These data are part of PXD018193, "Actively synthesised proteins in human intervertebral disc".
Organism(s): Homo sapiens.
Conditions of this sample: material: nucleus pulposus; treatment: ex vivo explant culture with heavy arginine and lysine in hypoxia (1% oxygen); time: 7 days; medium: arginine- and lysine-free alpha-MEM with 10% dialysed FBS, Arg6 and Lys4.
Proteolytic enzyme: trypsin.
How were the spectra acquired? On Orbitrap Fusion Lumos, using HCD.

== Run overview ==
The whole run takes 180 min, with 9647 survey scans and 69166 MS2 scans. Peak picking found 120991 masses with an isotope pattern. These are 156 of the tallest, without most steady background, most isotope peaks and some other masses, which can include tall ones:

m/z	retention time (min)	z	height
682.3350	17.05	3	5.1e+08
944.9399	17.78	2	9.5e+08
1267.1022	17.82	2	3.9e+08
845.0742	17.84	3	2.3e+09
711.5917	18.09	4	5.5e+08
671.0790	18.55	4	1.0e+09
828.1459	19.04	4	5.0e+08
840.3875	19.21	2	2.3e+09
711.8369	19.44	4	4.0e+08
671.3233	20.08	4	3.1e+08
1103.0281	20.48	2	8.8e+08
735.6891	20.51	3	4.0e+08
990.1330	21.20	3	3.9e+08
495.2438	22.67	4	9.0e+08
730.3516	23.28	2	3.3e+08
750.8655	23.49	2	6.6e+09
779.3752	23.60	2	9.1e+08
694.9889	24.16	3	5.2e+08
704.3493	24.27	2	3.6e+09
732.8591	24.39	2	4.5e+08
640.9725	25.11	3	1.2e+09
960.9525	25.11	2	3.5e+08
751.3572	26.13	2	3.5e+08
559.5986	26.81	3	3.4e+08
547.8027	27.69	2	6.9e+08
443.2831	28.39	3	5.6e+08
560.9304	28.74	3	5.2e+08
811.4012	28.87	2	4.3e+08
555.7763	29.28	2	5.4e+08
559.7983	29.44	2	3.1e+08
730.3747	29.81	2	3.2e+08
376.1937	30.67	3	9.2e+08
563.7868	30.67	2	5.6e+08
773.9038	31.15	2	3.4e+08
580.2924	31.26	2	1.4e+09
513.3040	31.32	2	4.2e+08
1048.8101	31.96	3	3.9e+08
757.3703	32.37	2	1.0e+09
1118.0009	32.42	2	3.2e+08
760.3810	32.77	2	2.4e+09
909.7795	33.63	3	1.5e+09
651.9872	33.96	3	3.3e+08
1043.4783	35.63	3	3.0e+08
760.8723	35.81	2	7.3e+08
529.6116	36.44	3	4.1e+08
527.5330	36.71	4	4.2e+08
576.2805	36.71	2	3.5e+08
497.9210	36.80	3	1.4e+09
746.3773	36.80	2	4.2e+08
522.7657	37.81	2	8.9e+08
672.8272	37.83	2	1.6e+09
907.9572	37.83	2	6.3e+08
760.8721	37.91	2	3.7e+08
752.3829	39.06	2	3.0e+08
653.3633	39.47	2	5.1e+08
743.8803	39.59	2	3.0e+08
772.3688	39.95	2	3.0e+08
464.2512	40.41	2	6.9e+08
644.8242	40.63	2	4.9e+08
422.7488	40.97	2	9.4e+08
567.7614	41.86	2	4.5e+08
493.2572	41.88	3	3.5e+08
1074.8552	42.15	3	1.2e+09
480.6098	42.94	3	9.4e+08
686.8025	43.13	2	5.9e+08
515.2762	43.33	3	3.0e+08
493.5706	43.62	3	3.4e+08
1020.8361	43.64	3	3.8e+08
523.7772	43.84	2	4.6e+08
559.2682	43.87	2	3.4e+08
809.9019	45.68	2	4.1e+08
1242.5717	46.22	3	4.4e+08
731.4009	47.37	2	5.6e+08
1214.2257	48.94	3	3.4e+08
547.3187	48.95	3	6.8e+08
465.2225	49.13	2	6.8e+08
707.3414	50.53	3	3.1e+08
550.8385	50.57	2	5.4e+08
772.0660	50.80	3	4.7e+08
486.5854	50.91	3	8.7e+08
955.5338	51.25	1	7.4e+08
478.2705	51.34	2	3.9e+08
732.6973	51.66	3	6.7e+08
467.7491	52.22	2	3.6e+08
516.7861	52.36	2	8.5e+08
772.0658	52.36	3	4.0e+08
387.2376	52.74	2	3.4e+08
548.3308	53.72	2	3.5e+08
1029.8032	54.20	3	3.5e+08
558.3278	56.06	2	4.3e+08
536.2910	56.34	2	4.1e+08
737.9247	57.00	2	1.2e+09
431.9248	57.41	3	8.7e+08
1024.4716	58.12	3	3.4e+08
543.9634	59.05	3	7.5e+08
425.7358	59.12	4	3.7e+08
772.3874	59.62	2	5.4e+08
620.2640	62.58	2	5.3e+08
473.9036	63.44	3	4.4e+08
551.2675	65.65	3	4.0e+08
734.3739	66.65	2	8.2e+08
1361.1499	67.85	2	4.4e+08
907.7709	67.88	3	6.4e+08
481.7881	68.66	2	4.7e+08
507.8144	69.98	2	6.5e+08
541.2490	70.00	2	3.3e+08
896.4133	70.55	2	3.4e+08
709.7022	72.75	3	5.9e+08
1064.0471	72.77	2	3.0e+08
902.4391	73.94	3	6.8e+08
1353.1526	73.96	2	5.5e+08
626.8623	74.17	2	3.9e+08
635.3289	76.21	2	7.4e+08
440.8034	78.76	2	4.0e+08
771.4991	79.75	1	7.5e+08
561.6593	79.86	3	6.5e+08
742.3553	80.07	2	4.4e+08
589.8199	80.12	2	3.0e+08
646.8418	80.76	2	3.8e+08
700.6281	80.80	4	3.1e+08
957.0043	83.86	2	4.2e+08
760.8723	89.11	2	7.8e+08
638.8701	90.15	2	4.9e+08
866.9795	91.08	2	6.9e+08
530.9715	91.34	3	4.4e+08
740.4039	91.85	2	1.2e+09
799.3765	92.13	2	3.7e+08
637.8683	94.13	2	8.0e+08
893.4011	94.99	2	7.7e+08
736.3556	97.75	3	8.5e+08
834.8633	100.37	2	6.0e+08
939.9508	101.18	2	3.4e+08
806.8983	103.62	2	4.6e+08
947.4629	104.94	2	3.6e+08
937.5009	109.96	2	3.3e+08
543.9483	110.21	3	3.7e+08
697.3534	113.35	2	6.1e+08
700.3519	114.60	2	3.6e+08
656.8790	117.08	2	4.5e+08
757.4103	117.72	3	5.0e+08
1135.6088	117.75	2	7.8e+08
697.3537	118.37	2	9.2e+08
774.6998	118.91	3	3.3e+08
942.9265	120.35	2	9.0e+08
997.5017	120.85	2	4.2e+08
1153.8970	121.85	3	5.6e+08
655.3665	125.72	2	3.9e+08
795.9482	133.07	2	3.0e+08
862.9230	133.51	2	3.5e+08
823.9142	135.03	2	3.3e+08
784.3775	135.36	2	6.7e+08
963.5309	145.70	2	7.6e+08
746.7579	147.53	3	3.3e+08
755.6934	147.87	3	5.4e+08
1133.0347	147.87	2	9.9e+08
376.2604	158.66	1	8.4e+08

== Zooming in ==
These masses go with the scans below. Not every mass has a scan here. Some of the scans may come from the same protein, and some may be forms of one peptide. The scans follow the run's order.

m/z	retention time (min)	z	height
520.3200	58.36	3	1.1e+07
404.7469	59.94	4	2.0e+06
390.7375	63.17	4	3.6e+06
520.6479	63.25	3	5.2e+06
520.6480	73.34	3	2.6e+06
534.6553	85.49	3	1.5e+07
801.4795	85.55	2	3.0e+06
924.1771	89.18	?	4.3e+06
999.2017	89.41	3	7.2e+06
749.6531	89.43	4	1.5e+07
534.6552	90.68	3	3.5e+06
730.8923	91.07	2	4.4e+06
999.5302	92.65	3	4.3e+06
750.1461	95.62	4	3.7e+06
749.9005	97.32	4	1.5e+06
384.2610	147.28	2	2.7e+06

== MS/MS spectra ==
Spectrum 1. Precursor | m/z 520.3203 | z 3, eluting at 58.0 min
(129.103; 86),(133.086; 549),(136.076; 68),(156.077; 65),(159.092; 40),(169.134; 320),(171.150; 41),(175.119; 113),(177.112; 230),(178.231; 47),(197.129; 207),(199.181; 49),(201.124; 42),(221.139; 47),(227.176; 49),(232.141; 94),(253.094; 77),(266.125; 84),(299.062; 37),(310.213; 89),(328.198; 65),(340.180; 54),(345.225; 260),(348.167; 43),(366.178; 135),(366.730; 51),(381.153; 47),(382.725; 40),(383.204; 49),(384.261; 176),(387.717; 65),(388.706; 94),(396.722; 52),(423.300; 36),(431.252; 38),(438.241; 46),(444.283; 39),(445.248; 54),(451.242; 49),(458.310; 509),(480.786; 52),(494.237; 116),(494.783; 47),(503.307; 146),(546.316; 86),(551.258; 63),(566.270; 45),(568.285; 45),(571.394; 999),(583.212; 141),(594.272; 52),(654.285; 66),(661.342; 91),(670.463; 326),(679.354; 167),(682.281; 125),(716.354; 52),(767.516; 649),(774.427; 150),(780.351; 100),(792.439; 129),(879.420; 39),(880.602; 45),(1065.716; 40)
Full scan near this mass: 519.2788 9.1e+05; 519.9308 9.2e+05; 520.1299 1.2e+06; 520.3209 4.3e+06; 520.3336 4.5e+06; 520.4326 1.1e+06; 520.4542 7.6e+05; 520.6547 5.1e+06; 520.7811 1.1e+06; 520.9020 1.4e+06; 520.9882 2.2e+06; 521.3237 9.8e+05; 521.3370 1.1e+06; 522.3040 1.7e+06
Peak assignments:
y1 +R	175.119
y2 +G	232.141
y3 +L	345.225
y4 +L	458.310
y5 +L	571.394
y6 +V	670.463
y7 +P	767.516
y7++	384.261
y8 +L	880.602
y10 +GK	1065.716
y12+++ +HQ	444.283
b3 +IDH	366.178
b4 +Q	494.237
b5 +G	551.258
b6 +K	679.354
b6++	340.180
b7 +L	792.439
b7++	396.722
b8++ +P	445.248
b9++ +V	494.783
y3-NH3	328.198
b3-H2O	348.167
b6-H2O	661.342
b7-H2O	774.427
b7-H2O++	387.717
a2	201.124
internal-PV-CO	169.134
internal-PV	197.129
internal-LL-CO	199.181
internal-LL	227.176
internal-DH	253.094
internal-HQ	266.125
internal-LPV	310.213
internal-DHQ	381.153
internal-LPVL	423.300
internal-HQGK	451.242
Proposed peptide: IDHQGKLPVLLLGR
Certainty: 0.99
Source protein: Serine protease HTRA1 (HTRA1, Q92743)

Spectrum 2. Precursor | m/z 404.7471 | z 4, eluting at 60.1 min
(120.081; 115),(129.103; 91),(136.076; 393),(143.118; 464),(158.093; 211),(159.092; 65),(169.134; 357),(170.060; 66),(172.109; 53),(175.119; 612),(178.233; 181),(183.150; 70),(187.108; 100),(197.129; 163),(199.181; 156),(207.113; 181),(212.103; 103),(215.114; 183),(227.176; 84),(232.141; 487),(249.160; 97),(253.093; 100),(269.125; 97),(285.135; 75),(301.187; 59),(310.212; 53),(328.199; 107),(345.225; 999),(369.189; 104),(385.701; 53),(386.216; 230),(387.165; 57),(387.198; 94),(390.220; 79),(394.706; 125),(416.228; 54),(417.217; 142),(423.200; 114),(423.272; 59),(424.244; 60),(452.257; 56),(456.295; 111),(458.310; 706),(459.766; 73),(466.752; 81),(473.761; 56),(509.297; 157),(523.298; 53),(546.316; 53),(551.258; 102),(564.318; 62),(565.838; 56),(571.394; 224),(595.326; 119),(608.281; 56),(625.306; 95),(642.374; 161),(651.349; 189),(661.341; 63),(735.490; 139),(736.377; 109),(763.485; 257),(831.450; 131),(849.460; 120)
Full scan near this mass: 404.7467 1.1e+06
Compared with scan 1, the neutral mass is about 57.02 Da heavier. Shared peaks include scan 1's y1, y2, y3, y4 and y5. Moved by the same mass: that scan's b3 to 423.200, b4 to 551.258, b5 to 608.281, b6 to 736.377, b7 to 849.460.
Peak assignments:
y1 +R	175.119
y2 +G	232.141
y3 +L	345.225
y4 +L	458.310
y5 +L	571.394
b3 +(+57.02)-IDH	423.200
b3++	212.103
b4 +Q	551.258
b5 +G	608.281
b6 +K	736.377
b7 +L	849.460
b8++ +P	473.761
b9++ +V	523.298
y1-NH3	158.093
y2-NH3	215.114
y3-NH3	328.199
b7-H2O	831.450
b7-H2O++	416.228
a1	143.118
internal-PV-CO	169.134
internal-PV	197.129
internal-LL-CO	199.181
internal-LL	227.176
internal-DH	253.093
internal-LPV	310.212
Proposed peptide: (+57.02)-IDHQGKLPVLLLGR
Certainty: 0.60
Runners-up: IDH(+57.02)QGKLPVLLLGR (0.10)
Localization is not certain.
Source protein: Serine protease HTRA1 (HTRA1, Q92743), if the peptide is right

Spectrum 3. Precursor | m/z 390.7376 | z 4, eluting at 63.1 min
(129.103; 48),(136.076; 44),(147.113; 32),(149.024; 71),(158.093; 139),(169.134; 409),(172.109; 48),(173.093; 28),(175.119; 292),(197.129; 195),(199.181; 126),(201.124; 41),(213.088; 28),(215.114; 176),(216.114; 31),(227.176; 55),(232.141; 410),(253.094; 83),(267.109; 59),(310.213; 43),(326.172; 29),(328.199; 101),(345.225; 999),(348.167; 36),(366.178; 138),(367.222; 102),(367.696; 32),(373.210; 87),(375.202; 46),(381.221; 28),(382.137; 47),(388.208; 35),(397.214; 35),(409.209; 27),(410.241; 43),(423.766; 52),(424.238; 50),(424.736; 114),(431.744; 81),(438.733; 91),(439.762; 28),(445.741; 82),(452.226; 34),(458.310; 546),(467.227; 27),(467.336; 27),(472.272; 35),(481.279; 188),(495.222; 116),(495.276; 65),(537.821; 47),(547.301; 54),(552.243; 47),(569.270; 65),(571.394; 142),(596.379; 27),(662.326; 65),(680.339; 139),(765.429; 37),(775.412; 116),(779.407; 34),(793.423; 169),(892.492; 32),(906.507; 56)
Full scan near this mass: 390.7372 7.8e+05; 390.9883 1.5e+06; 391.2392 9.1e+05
Compared with scan 1, this peptide measures about 0.98 Da heavier. The peaks in common include that scan's b3, y1, y2, y3, y4 and y5. Shifted by that mass, divided by the ion's charge: scan 1's b4 to 495.222, b5 to 552.243, b6 to 680.339, b7 to 793.423, b7++ to 397.214.
Peak assignments:
y1 +R	175.119
y2 +G	232.141
y3 +L	345.225
y4 +L	458.310
y5 +L	571.394
b3 +IDH	366.178
b4 +Q(+0.98)	495.222
b5 +G	552.243
b6 +K	680.339
b7 +L	793.423
b7++	397.214
b8++ +P	445.741
b9++ +V	495.276
y1-NH3	158.093
y2-NH3	215.114
y3-NH3	328.199
b3-H2O	348.167
b6-H2O	662.326
b7-H2O	775.412
b7-H2O++	388.208
a2	201.124
a4	467.227
a7	765.429
internal-PV-CO	169.134
internal-PV	197.129
internal-LL-CO	199.181
internal-LL	227.176
internal-DH	253.094
internal-HQ(+0.98)	267.109
internal-LPV	310.213
internal-DHQ(+0.98)	382.137
internal-HQ(+0.98)GK	452.226
Proposed peptide: IDHQ(+0.98)GKLPVLLLGR
Certainty: 0.98
Source protein: Serine protease HTRA1 (HTRA1, Q92743)

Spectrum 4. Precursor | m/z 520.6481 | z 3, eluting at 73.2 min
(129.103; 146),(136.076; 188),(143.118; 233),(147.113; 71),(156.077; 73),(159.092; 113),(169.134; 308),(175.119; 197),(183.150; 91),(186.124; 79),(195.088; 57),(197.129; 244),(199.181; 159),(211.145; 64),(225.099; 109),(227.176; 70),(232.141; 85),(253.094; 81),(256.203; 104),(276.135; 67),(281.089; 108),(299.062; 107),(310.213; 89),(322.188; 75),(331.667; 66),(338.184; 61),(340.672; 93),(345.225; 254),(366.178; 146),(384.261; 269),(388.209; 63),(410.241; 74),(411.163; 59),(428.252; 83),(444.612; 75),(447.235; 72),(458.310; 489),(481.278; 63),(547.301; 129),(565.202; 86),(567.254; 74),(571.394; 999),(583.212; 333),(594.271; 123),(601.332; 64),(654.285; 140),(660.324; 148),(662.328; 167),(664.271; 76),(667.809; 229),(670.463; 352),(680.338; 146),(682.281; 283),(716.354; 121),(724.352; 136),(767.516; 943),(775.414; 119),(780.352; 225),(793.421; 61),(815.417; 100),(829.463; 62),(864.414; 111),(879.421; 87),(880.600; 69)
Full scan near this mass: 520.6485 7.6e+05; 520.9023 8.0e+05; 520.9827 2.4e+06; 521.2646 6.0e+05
The same neutral mass as scan 3, in a different charge state, but 10 min later. The peaks in common include that scan's b3, b6, b7, y1, y2, y3, y4 and y5.
Peak assignments:
y1 +R	175.119
y2 +G	232.141
y3 +L	345.225
y4 +L	458.310
y5 +L	571.394
y6 +V	670.463
y7 +P	767.516
y7++	384.261
y8 +L	880.600
y12+++	444.612
b3 +IDH	366.178
b6 +Q(+0.98)GK	680.338
b6++	340.672
b7 +L	793.421
b6-H2O	662.328
b6-H2O++	331.667
b7-H2O	775.414
b7-H2O++	388.209
a3	338.184
internal-PV-CO	169.134
internal-LP-CO	183.150
internal-GK	186.124
internal-PV	197.129
internal-LL-CO	199.181
internal-LP	211.145
internal-DH-CO	225.099
internal-LL	227.176
internal-DH	253.094
internal-LPV	310.213
internal-Q(+0.98)GKL	428.252
Proposed peptide: IDHQ(+0.98)GKLPVLLLGR
Certainty: 0.70
Source protein: Serine protease HTRA1 (HTRA1, Q92743), if the peptide is right

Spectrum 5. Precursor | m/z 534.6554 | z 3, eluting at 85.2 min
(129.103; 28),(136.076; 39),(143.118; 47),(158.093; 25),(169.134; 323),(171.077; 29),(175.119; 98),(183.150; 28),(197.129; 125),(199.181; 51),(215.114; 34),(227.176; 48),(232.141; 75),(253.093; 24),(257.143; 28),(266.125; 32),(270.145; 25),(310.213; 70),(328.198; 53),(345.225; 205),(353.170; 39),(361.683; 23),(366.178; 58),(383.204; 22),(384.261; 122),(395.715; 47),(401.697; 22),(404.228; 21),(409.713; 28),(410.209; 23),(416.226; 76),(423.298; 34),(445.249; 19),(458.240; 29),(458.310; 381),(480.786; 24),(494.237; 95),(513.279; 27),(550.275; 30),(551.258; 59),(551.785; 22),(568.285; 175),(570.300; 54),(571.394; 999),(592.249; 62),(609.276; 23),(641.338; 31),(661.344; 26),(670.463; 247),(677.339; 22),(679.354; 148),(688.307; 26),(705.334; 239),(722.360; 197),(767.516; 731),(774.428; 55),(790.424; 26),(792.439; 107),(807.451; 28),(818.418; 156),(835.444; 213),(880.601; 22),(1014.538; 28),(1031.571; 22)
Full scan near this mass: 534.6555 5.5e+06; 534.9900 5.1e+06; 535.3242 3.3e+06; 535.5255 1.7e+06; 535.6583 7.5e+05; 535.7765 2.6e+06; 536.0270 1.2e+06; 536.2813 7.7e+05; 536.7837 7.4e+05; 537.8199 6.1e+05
Relative to scan 1, this peptide measures about 43.01 Da heavier. Recurring here: scan 1's y2, y3, y4, y5, y6, y7, y7++ and y8. Moved by the same mass, divided by the ion's charge: that scan's b6 to 722.360, b6++ to 361.683, b7 to 835.444.
Peak assignments:
y1 +R	175.119
y2 +G	232.141
y3 +L	345.225
y4 +L	458.310
y5 +L	571.394
y6 +V	670.463
y7 +P	767.516
y7++	384.261
y8 +L	880.601
b3 +IDH	366.178
b4 +Q	494.237
b5 +G	551.258
b6 +K(+43.01)	722.360
b6++	361.683
b7 +L	835.444
b9 +PV	1031.571
y1-NH3	158.093
y2-NH3	215.114
y3-NH3	328.198
b6-NH3	705.334
b6-NH3++	353.170
b7-NH3	818.418
b7-NH3++	409.713
b8-NH3++	458.240
b9-NH3	1014.538
a7	807.451
internal-PV-CO	169.134
internal-PV	197.129
internal-LL-CO	199.181
internal-LL	227.176
internal-DH	253.093
internal-HQ	266.125
internal-LPV	310.213
internal-LPVL	423.298
Proposed peptide: IDHQGK(+43.01)LPVLLLGR
Certainty: 0.90
Source protein: Serine protease HTRA1 (HTRA1, Q92743)

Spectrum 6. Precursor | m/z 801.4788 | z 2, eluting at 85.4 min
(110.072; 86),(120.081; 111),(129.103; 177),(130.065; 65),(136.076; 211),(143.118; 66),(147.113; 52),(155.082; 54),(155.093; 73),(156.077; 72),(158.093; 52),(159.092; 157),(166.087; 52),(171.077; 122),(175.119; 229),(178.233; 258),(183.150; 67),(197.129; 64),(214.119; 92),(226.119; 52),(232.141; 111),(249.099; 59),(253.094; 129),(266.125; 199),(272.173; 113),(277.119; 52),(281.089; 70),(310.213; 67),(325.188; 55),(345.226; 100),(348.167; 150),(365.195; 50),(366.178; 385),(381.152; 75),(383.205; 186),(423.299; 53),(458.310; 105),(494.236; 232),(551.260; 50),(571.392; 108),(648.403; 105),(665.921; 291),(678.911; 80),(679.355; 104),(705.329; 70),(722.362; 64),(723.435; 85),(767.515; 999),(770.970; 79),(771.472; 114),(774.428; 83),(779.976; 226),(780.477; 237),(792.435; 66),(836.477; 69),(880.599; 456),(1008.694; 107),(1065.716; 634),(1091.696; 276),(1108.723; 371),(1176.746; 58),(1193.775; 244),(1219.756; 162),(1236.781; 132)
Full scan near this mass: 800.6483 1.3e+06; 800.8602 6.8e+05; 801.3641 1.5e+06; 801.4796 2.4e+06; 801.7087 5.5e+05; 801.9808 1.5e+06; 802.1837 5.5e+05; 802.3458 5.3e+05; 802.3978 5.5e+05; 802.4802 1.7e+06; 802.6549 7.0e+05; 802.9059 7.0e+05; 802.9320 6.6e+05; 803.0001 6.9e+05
The same neutral mass as scan 5, at another charge and at about the same time. The peaks in common include that scan's b6, y1, y2, y3, y4, y5, y7 and y8.
Peak assignments:
y1 +R	175.119
y2 +G	232.141
y3 +L	345.226
y4 +L	458.310
y5 +L	571.392
y7 +PV	767.515
y8 +L	880.599
y10 +GK(+43.01)	1108.723
y11 +Q	1236.781
b3 +IDH	366.178
b4 +Q	494.236
b5 +G	551.260
b6 +K(+43.01)	722.362
y1-NH3	158.093
y10-NH3	1091.696
y11-NH3	1219.756
y12-NH3++	678.911
b3-H2O	348.167
b6-NH3	705.329
internal-PV	197.129
internal-DH	253.094
internal-HQ	266.125
internal-LPV	310.213
internal-DHQ	381.152
internal-LPVL	423.299
imm. H	110.072
Proposed peptide: IDHQGK(+43.01)LPVLLLGR
Certainty: 0.90
Source protein: Serine protease HTRA1 (HTRA1, Q92743)

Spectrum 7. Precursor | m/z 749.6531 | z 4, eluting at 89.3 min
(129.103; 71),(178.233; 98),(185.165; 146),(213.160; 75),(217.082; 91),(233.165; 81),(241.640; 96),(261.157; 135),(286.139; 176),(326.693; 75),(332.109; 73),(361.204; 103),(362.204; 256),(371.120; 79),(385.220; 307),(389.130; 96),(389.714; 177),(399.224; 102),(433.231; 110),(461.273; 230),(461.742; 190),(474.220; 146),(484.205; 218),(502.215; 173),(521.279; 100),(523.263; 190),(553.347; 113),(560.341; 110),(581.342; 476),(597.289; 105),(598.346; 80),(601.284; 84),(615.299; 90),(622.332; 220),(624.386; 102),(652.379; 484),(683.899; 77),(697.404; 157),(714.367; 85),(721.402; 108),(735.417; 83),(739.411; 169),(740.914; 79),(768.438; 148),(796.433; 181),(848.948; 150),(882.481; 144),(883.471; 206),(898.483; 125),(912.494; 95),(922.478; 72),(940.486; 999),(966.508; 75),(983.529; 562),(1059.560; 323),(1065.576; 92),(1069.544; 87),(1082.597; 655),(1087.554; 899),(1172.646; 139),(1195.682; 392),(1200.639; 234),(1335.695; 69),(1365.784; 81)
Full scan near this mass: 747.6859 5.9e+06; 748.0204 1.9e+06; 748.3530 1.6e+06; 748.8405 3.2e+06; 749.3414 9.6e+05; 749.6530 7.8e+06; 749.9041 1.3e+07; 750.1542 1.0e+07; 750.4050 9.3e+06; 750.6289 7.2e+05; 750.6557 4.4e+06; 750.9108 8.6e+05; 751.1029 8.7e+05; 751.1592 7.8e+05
Peak assignments:
y2 +NK	261.157
y3 +T	362.204
y4 +V	461.273
y5 +V	560.341
y6 +H	697.404
y7 +A	768.438
y8 +N	882.481
y9 +T	983.529
y10 +V	1082.597
y11 +I	1195.682
y11++	598.346
y13 +GL	1365.784
y14++ +D	740.914
y16++ +SE	848.948
y17++ +V	898.483
b3 +REV	385.220
b4++ +P	241.640
b5 +V	581.342
b6 +A	652.379
b6++	326.693
b7 +S	739.411
b8 +G	796.433
b9 +S	883.471
b10 +G	940.486
b11 +F	1087.554
b12 +I	1200.639
b27+++	912.494
y1-H2O	129.103
y9-NH3	966.508
y10-NH3	1065.576
b7-H2O	721.402
b7-H2O++	361.204
b8-H2O++	389.714
b9-H2O++	433.231
b10-H2O	922.478
b10-H2O++	461.742
b11-H2O	1069.544
a5	553.347
a6	624.386
a11	1059.560
a12	1172.646
internal-IV-CO	185.165
internal-IV	213.160
internal-SE	217.082
internal-DGL	286.139
internal-SED	332.109
internal-SEDG	389.130
internal-DGLI	399.224
Proposed peptide: REVPVASGSGFIVSEDGLIVTNAHVVTNK
Certainty: 0.99
Source protein: Serine protease HTRA1 (HTRA1, Q92743)

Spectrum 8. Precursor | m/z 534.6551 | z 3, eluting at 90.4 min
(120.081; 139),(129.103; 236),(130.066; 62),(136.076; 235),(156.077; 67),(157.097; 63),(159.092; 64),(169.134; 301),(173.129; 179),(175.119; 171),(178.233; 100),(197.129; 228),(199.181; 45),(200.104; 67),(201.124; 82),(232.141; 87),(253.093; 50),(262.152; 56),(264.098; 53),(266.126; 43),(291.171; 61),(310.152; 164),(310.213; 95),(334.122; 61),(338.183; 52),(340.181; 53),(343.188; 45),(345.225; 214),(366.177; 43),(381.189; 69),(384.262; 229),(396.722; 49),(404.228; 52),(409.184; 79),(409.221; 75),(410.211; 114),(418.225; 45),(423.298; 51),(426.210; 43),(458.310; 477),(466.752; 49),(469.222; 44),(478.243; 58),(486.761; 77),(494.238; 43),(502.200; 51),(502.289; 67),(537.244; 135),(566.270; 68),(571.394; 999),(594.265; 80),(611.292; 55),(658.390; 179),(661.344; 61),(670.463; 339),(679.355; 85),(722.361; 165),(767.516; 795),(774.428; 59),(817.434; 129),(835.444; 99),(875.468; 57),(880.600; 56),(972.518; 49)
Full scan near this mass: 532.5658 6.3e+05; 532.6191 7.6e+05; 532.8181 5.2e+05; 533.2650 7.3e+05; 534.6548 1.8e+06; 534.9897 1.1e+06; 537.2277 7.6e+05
The same neutral mass as scan 6, in a different charge state, but 5 min later. A modification may sit on another residue here, which would move the fragments between the two sites. Recurring here: scan 6's b6, y1, y2, y3, y4, y5, y7 and y8.
Peak assignments:
y1 +R	175.119
y2 +G	232.141
y3 +L	345.225
y4 +L	458.310
y5 +L	571.394
y6 +V	670.463
y7 +P	767.516
y7++	384.262
y8 +L	880.600
b1 +(+43.01)-I	157.097
b3 +DH	409.184
b4 +Q	537.244
b5 +G	594.265
b6 +K	722.361
b7 +L	835.444
b7++	418.225
b8++ +P	466.752
b7-H2O	817.434
b7-H2O++	409.221
a1	129.103
a3	381.189
a5	566.270
internal-PV-CO	169.134
internal-PV	197.129
internal-DH	253.093
internal-HQ	266.126
internal-LPV	310.213
internal-LPVL	423.298
Proposed peptide: (+43.01)-IDHQGKLPVLLLGR
Certainty: 0.85
Source protein: Serine protease HTRA1 (HTRA1, Q92743)

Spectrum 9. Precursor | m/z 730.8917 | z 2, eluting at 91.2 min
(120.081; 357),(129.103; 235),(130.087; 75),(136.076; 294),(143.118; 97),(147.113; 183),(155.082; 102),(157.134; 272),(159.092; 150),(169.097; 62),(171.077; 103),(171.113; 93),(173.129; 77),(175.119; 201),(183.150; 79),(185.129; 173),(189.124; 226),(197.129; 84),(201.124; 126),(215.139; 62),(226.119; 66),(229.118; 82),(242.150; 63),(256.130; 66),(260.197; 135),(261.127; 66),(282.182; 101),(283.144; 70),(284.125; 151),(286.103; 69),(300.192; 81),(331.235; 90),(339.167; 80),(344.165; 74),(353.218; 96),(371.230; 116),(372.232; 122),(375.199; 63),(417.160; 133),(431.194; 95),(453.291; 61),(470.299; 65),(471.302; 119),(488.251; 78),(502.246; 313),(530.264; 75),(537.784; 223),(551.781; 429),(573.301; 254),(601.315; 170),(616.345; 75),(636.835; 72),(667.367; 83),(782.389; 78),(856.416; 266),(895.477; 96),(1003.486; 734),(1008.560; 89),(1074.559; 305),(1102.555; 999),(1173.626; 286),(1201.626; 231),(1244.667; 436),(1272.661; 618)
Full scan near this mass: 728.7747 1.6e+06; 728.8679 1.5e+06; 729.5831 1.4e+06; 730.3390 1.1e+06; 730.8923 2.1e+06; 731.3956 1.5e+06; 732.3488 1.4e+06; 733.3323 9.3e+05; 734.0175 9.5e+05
Peak assignments:
y2 +IG	189.124
b5	573.301
b8 +PGE	856.416
b9 +F	1003.486
b9++	502.246
b10 +V	1102.555
b10++	551.781
b11 +V	1201.626
b11++	601.315
b12 +A	1272.661
b12++	636.835
y2-H2O	171.113
y3-H2O	242.150
b3-H2O	286.103
a10	1074.559
a11	1173.626
a12	1244.667
internal-PG	155.082
internal-AI-CO	157.134
internal-AI	185.129
internal-PGE	284.125
internal-PGEF	431.194
internal-PGEFV	530.264
imm. F	120.081
Proposed peptide: SSELRPGEFVVAIG
Certainty: 0.90
Source protein: Serine protease HTRA1 (HTRA1, Q92743)

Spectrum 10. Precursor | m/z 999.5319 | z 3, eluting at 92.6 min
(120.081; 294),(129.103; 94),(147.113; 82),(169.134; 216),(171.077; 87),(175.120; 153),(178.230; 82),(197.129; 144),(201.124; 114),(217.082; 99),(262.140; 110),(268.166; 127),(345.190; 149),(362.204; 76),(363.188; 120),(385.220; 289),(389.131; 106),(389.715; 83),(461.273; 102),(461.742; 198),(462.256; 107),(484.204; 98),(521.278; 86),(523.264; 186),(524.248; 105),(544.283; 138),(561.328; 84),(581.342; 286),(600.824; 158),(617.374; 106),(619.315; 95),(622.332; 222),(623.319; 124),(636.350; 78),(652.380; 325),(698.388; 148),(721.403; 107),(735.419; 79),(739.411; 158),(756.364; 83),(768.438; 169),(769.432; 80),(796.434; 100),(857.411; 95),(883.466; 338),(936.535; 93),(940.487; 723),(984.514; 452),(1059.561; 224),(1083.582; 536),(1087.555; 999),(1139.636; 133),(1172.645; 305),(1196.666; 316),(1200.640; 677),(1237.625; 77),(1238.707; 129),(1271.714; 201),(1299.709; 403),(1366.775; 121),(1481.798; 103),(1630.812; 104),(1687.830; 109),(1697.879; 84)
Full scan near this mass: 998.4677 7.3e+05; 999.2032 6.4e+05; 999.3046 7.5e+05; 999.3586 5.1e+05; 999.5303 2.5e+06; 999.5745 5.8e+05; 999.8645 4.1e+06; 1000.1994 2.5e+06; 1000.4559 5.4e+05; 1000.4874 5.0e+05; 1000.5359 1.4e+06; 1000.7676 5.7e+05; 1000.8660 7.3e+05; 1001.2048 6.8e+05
Relative to scan 7, this peptide measures about 0.99 Da heavier. Shared peaks include that scan's b5, b6, b7, b8, b9, b10, b11 and b12. Shifted by that mass: that scan's y2 to 262.140, y3 to 363.188, y4 to 462.256, y5 to 561.328, y6 to 698.388.
Peak assignments:
y1 +K	147.113
y2 +N(+0.98)	262.140
y3 +T	363.188
y4 +V	462.256
y5 +V	561.328
y6 +H	698.388
y9 +TNA	984.514
y10 +V	1083.582
y11 +I	1196.666
y13 +GL	1366.775
y14 +D	1481.798
y16 +SE	1697.879
b3 +REV	385.220
b5 +PV	581.342
b6 +A	652.380
b7 +S	739.411
b8 +G	796.434
b9 +S	883.466
b10 +G	940.487
b11 +F	1087.555
b11++	544.283
b12 +I	1200.640
b12++	600.824
b13 +V	1299.709
b16 +SED	1630.812
b17 +G	1687.830
y1-H2O	129.103
b7-H2O	721.403
b8-H2O++	389.715
b10-H2O++	461.742
a8	768.438
a11	1059.561
a12	1172.645
a13	1271.714
internal-VP-CO	169.134
internal-VP	197.129
internal-VT	201.124
internal-SE	217.082
internal-PVA	268.166
internal-SEDG	389.131
imm. F	120.081
Proposed peptide: REVPVASGSGFIVSEDGLIVTNAHVVTN(+0.98)K
Certainty: 0.98
Source protein: Serine protease HTRA1 (HTRA1, Q92743)

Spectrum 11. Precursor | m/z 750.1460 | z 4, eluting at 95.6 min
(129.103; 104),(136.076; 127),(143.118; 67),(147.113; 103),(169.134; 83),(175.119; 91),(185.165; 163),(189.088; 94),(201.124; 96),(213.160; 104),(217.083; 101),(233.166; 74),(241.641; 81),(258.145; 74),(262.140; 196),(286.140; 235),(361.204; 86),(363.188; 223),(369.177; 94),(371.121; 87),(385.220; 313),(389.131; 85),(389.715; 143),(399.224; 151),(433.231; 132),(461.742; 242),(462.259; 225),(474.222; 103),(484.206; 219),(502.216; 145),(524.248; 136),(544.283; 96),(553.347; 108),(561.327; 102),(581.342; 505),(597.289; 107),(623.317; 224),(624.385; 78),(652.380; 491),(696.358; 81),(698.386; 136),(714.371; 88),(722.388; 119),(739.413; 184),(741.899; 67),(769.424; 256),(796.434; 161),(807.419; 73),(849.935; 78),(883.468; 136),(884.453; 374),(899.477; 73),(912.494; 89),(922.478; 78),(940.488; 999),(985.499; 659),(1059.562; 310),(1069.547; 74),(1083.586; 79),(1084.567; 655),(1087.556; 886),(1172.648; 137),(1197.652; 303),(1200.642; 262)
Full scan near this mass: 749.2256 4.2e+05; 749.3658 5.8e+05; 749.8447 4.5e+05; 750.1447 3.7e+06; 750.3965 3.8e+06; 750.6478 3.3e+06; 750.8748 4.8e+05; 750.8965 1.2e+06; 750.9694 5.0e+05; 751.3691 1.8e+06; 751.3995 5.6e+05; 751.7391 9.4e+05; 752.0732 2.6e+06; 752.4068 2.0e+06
Compared with scan 10, the neutral mass is about 0.98 Da heavier. Recurring here: that scan's b11++, b12, y1, y2, y3, y4, y5 and y6. Moved by the same mass: that scan's y9 to 985.499, y10 to 1084.567, y11 to 1197.652.
Peak assignments:
y1 +K	147.113
y2 +N(+0.98)	262.140
y3 +T	363.188
y4 +V	462.259
y5 +V	561.327
y6 +H	698.386
y7 +A	769.424
y8 +N(+0.98)	884.453
y9 +T	985.499
y10 +V	1084.567
y11 +I	1197.652
y14++ +DGL	741.899
y16++ +SE	849.935
y17++ +V	899.477
b3 +REV	385.220
b4++ +P	241.641
b5 +V	581.342
b6 +A	652.380
b7 +S	739.413
b8 +G	796.434
b9 +S	883.468
b10 +G	940.488
b11 +F	1087.556
b11++	544.283
b12 +I	1200.642
y1-H2O	129.103
b7-NH3	722.388
b7-H2O++	361.204
b8-H2O++	389.715
b9-H2O++	433.231
b10-H2O	922.478
b10-H2O++	461.742
b11-H2O	1069.547
a5	553.347
a6	624.385
a10	912.494
a11	1059.562
a12	1172.648
internal-IV-CO	185.165
internal-SE-CO	189.088
internal-VT	201.124
internal-IV	213.160
internal-SE	217.083
internal-VAS	258.145
internal-DGL	286.140
internal-SEDG	389.131
internal-DGLI	399.224
Proposed peptide: REVPVASGSGFIVSEDGLIVTN(+0.98)AHVVTN(+0.98)K
Certainty: 0.99
Source protein: Serine protease HTRA1 (HTRA1, Q92743)

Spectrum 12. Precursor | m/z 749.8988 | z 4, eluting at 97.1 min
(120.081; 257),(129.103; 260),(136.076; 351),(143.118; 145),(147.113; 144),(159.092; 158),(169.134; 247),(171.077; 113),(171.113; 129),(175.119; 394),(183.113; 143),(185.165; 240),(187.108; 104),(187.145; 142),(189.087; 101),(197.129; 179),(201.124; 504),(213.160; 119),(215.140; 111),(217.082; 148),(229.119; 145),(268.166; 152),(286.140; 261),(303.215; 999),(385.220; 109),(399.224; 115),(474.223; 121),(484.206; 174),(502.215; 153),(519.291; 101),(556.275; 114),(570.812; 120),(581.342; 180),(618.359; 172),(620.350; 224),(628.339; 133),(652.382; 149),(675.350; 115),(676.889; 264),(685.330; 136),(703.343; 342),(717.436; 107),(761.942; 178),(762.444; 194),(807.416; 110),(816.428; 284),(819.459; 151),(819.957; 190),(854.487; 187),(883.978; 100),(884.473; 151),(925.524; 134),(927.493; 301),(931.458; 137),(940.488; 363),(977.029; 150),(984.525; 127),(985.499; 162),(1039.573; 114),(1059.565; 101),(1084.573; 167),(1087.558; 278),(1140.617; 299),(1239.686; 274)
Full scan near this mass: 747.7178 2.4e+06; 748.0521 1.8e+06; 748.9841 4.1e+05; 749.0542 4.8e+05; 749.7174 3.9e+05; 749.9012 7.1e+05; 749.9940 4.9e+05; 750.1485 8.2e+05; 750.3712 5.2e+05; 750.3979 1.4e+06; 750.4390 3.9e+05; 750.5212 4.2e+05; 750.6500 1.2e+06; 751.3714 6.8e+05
Peak assignments: nothing assigned
Proposed peptide: no peptide assigned

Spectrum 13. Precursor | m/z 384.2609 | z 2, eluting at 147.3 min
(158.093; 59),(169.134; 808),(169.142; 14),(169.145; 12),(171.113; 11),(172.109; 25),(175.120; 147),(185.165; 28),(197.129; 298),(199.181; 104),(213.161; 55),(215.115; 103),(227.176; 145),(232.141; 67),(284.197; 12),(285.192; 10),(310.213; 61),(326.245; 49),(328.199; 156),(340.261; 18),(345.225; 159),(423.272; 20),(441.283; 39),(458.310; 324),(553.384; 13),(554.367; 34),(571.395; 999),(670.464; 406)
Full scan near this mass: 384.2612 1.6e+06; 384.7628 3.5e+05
Against scan 1, this peptide measures about 791.43 Da lighter. Recurring here: scan 1's y1, y2, y3, y4, y5 and y6.
Peak assignments:
y1 +R	175.120
y2 +G	232.141
y3 +L	345.225
y4 +L	458.310
y5 +L	571.395
y6 +V	670.464
b2 +PV	197.129
b3 +L	310.213
y1-NH3	158.093
y2-NH3	215.115
y3-NH3	328.199
y4-NH3	441.283
y5-NH3	554.367
a2	169.134
internal-LG	171.113
internal-VL-CO	185.165
internal-LL-CO	199.181
internal-VL	213.161
internal-LL	227.176
internal-LLG	284.197
internal-VLL	326.245
internal-LLL	340.261
Proposed peptide: PVLLLGR
Certainty: 0.99
Source protein: Serine protease HTRA1 (HTRA1, Q92743) (or a close relative)

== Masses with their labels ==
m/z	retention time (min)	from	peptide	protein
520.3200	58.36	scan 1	IDHQGKLPVLLLGR	HTRA1
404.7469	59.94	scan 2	(+57.02)-IDHQGKLPVLLLGR (uncertain)	HTRA1, if the peptide is right
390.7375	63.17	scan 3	IDHQ(+0.98)GKLPVLLLGR	HTRA1
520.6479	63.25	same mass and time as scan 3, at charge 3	IDHQ(+0.98)GKLPVLLLGR	HTRA1
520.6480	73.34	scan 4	IDHQ(+0.98)GKLPVLLLGR (uncertain)	HTRA1, if the peptide is right
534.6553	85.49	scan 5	IDHQGK(+43.01)LPVLLLGR	HTRA1
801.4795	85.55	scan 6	IDHQGK(+43.01)LPVLLLGR	HTRA1
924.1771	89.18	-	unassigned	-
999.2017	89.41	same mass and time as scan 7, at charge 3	REVPVASGSGFIVSEDGLIVTNAHVVTNK	HTRA1
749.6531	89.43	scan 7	REVPVASGSGFIVSEDGLIVTNAHVVTNK	HTRA1
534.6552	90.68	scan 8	(+43.01)-IDHQGKLPVLLLGR	HTRA1
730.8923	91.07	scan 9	SSELRPGEFVVAIG	HTRA1
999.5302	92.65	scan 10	REVPVASGSGFIVSEDGLIVTNAHVVTN(+0.98)K	HTRA1
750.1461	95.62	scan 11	REVPVASGSGFIVSEDGLIVTN(+0.98)AHVVTN(+0.98)K	HTRA1
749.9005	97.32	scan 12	unassigned	-
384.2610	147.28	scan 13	PVLLLGR	HTRA1 (or a close relative)

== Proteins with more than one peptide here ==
- Scans 1, 3, 5, 6, 7, 8, 9, 10, 11 and 13: 4 peptides of Serine protease HTRA1 (HTRA1, Q92743). These scans cover residues 197-225 and 256-283 of its 480 residues. 1 of the peptides could also come from a close relative. Scans 2 and 4 may belong here too.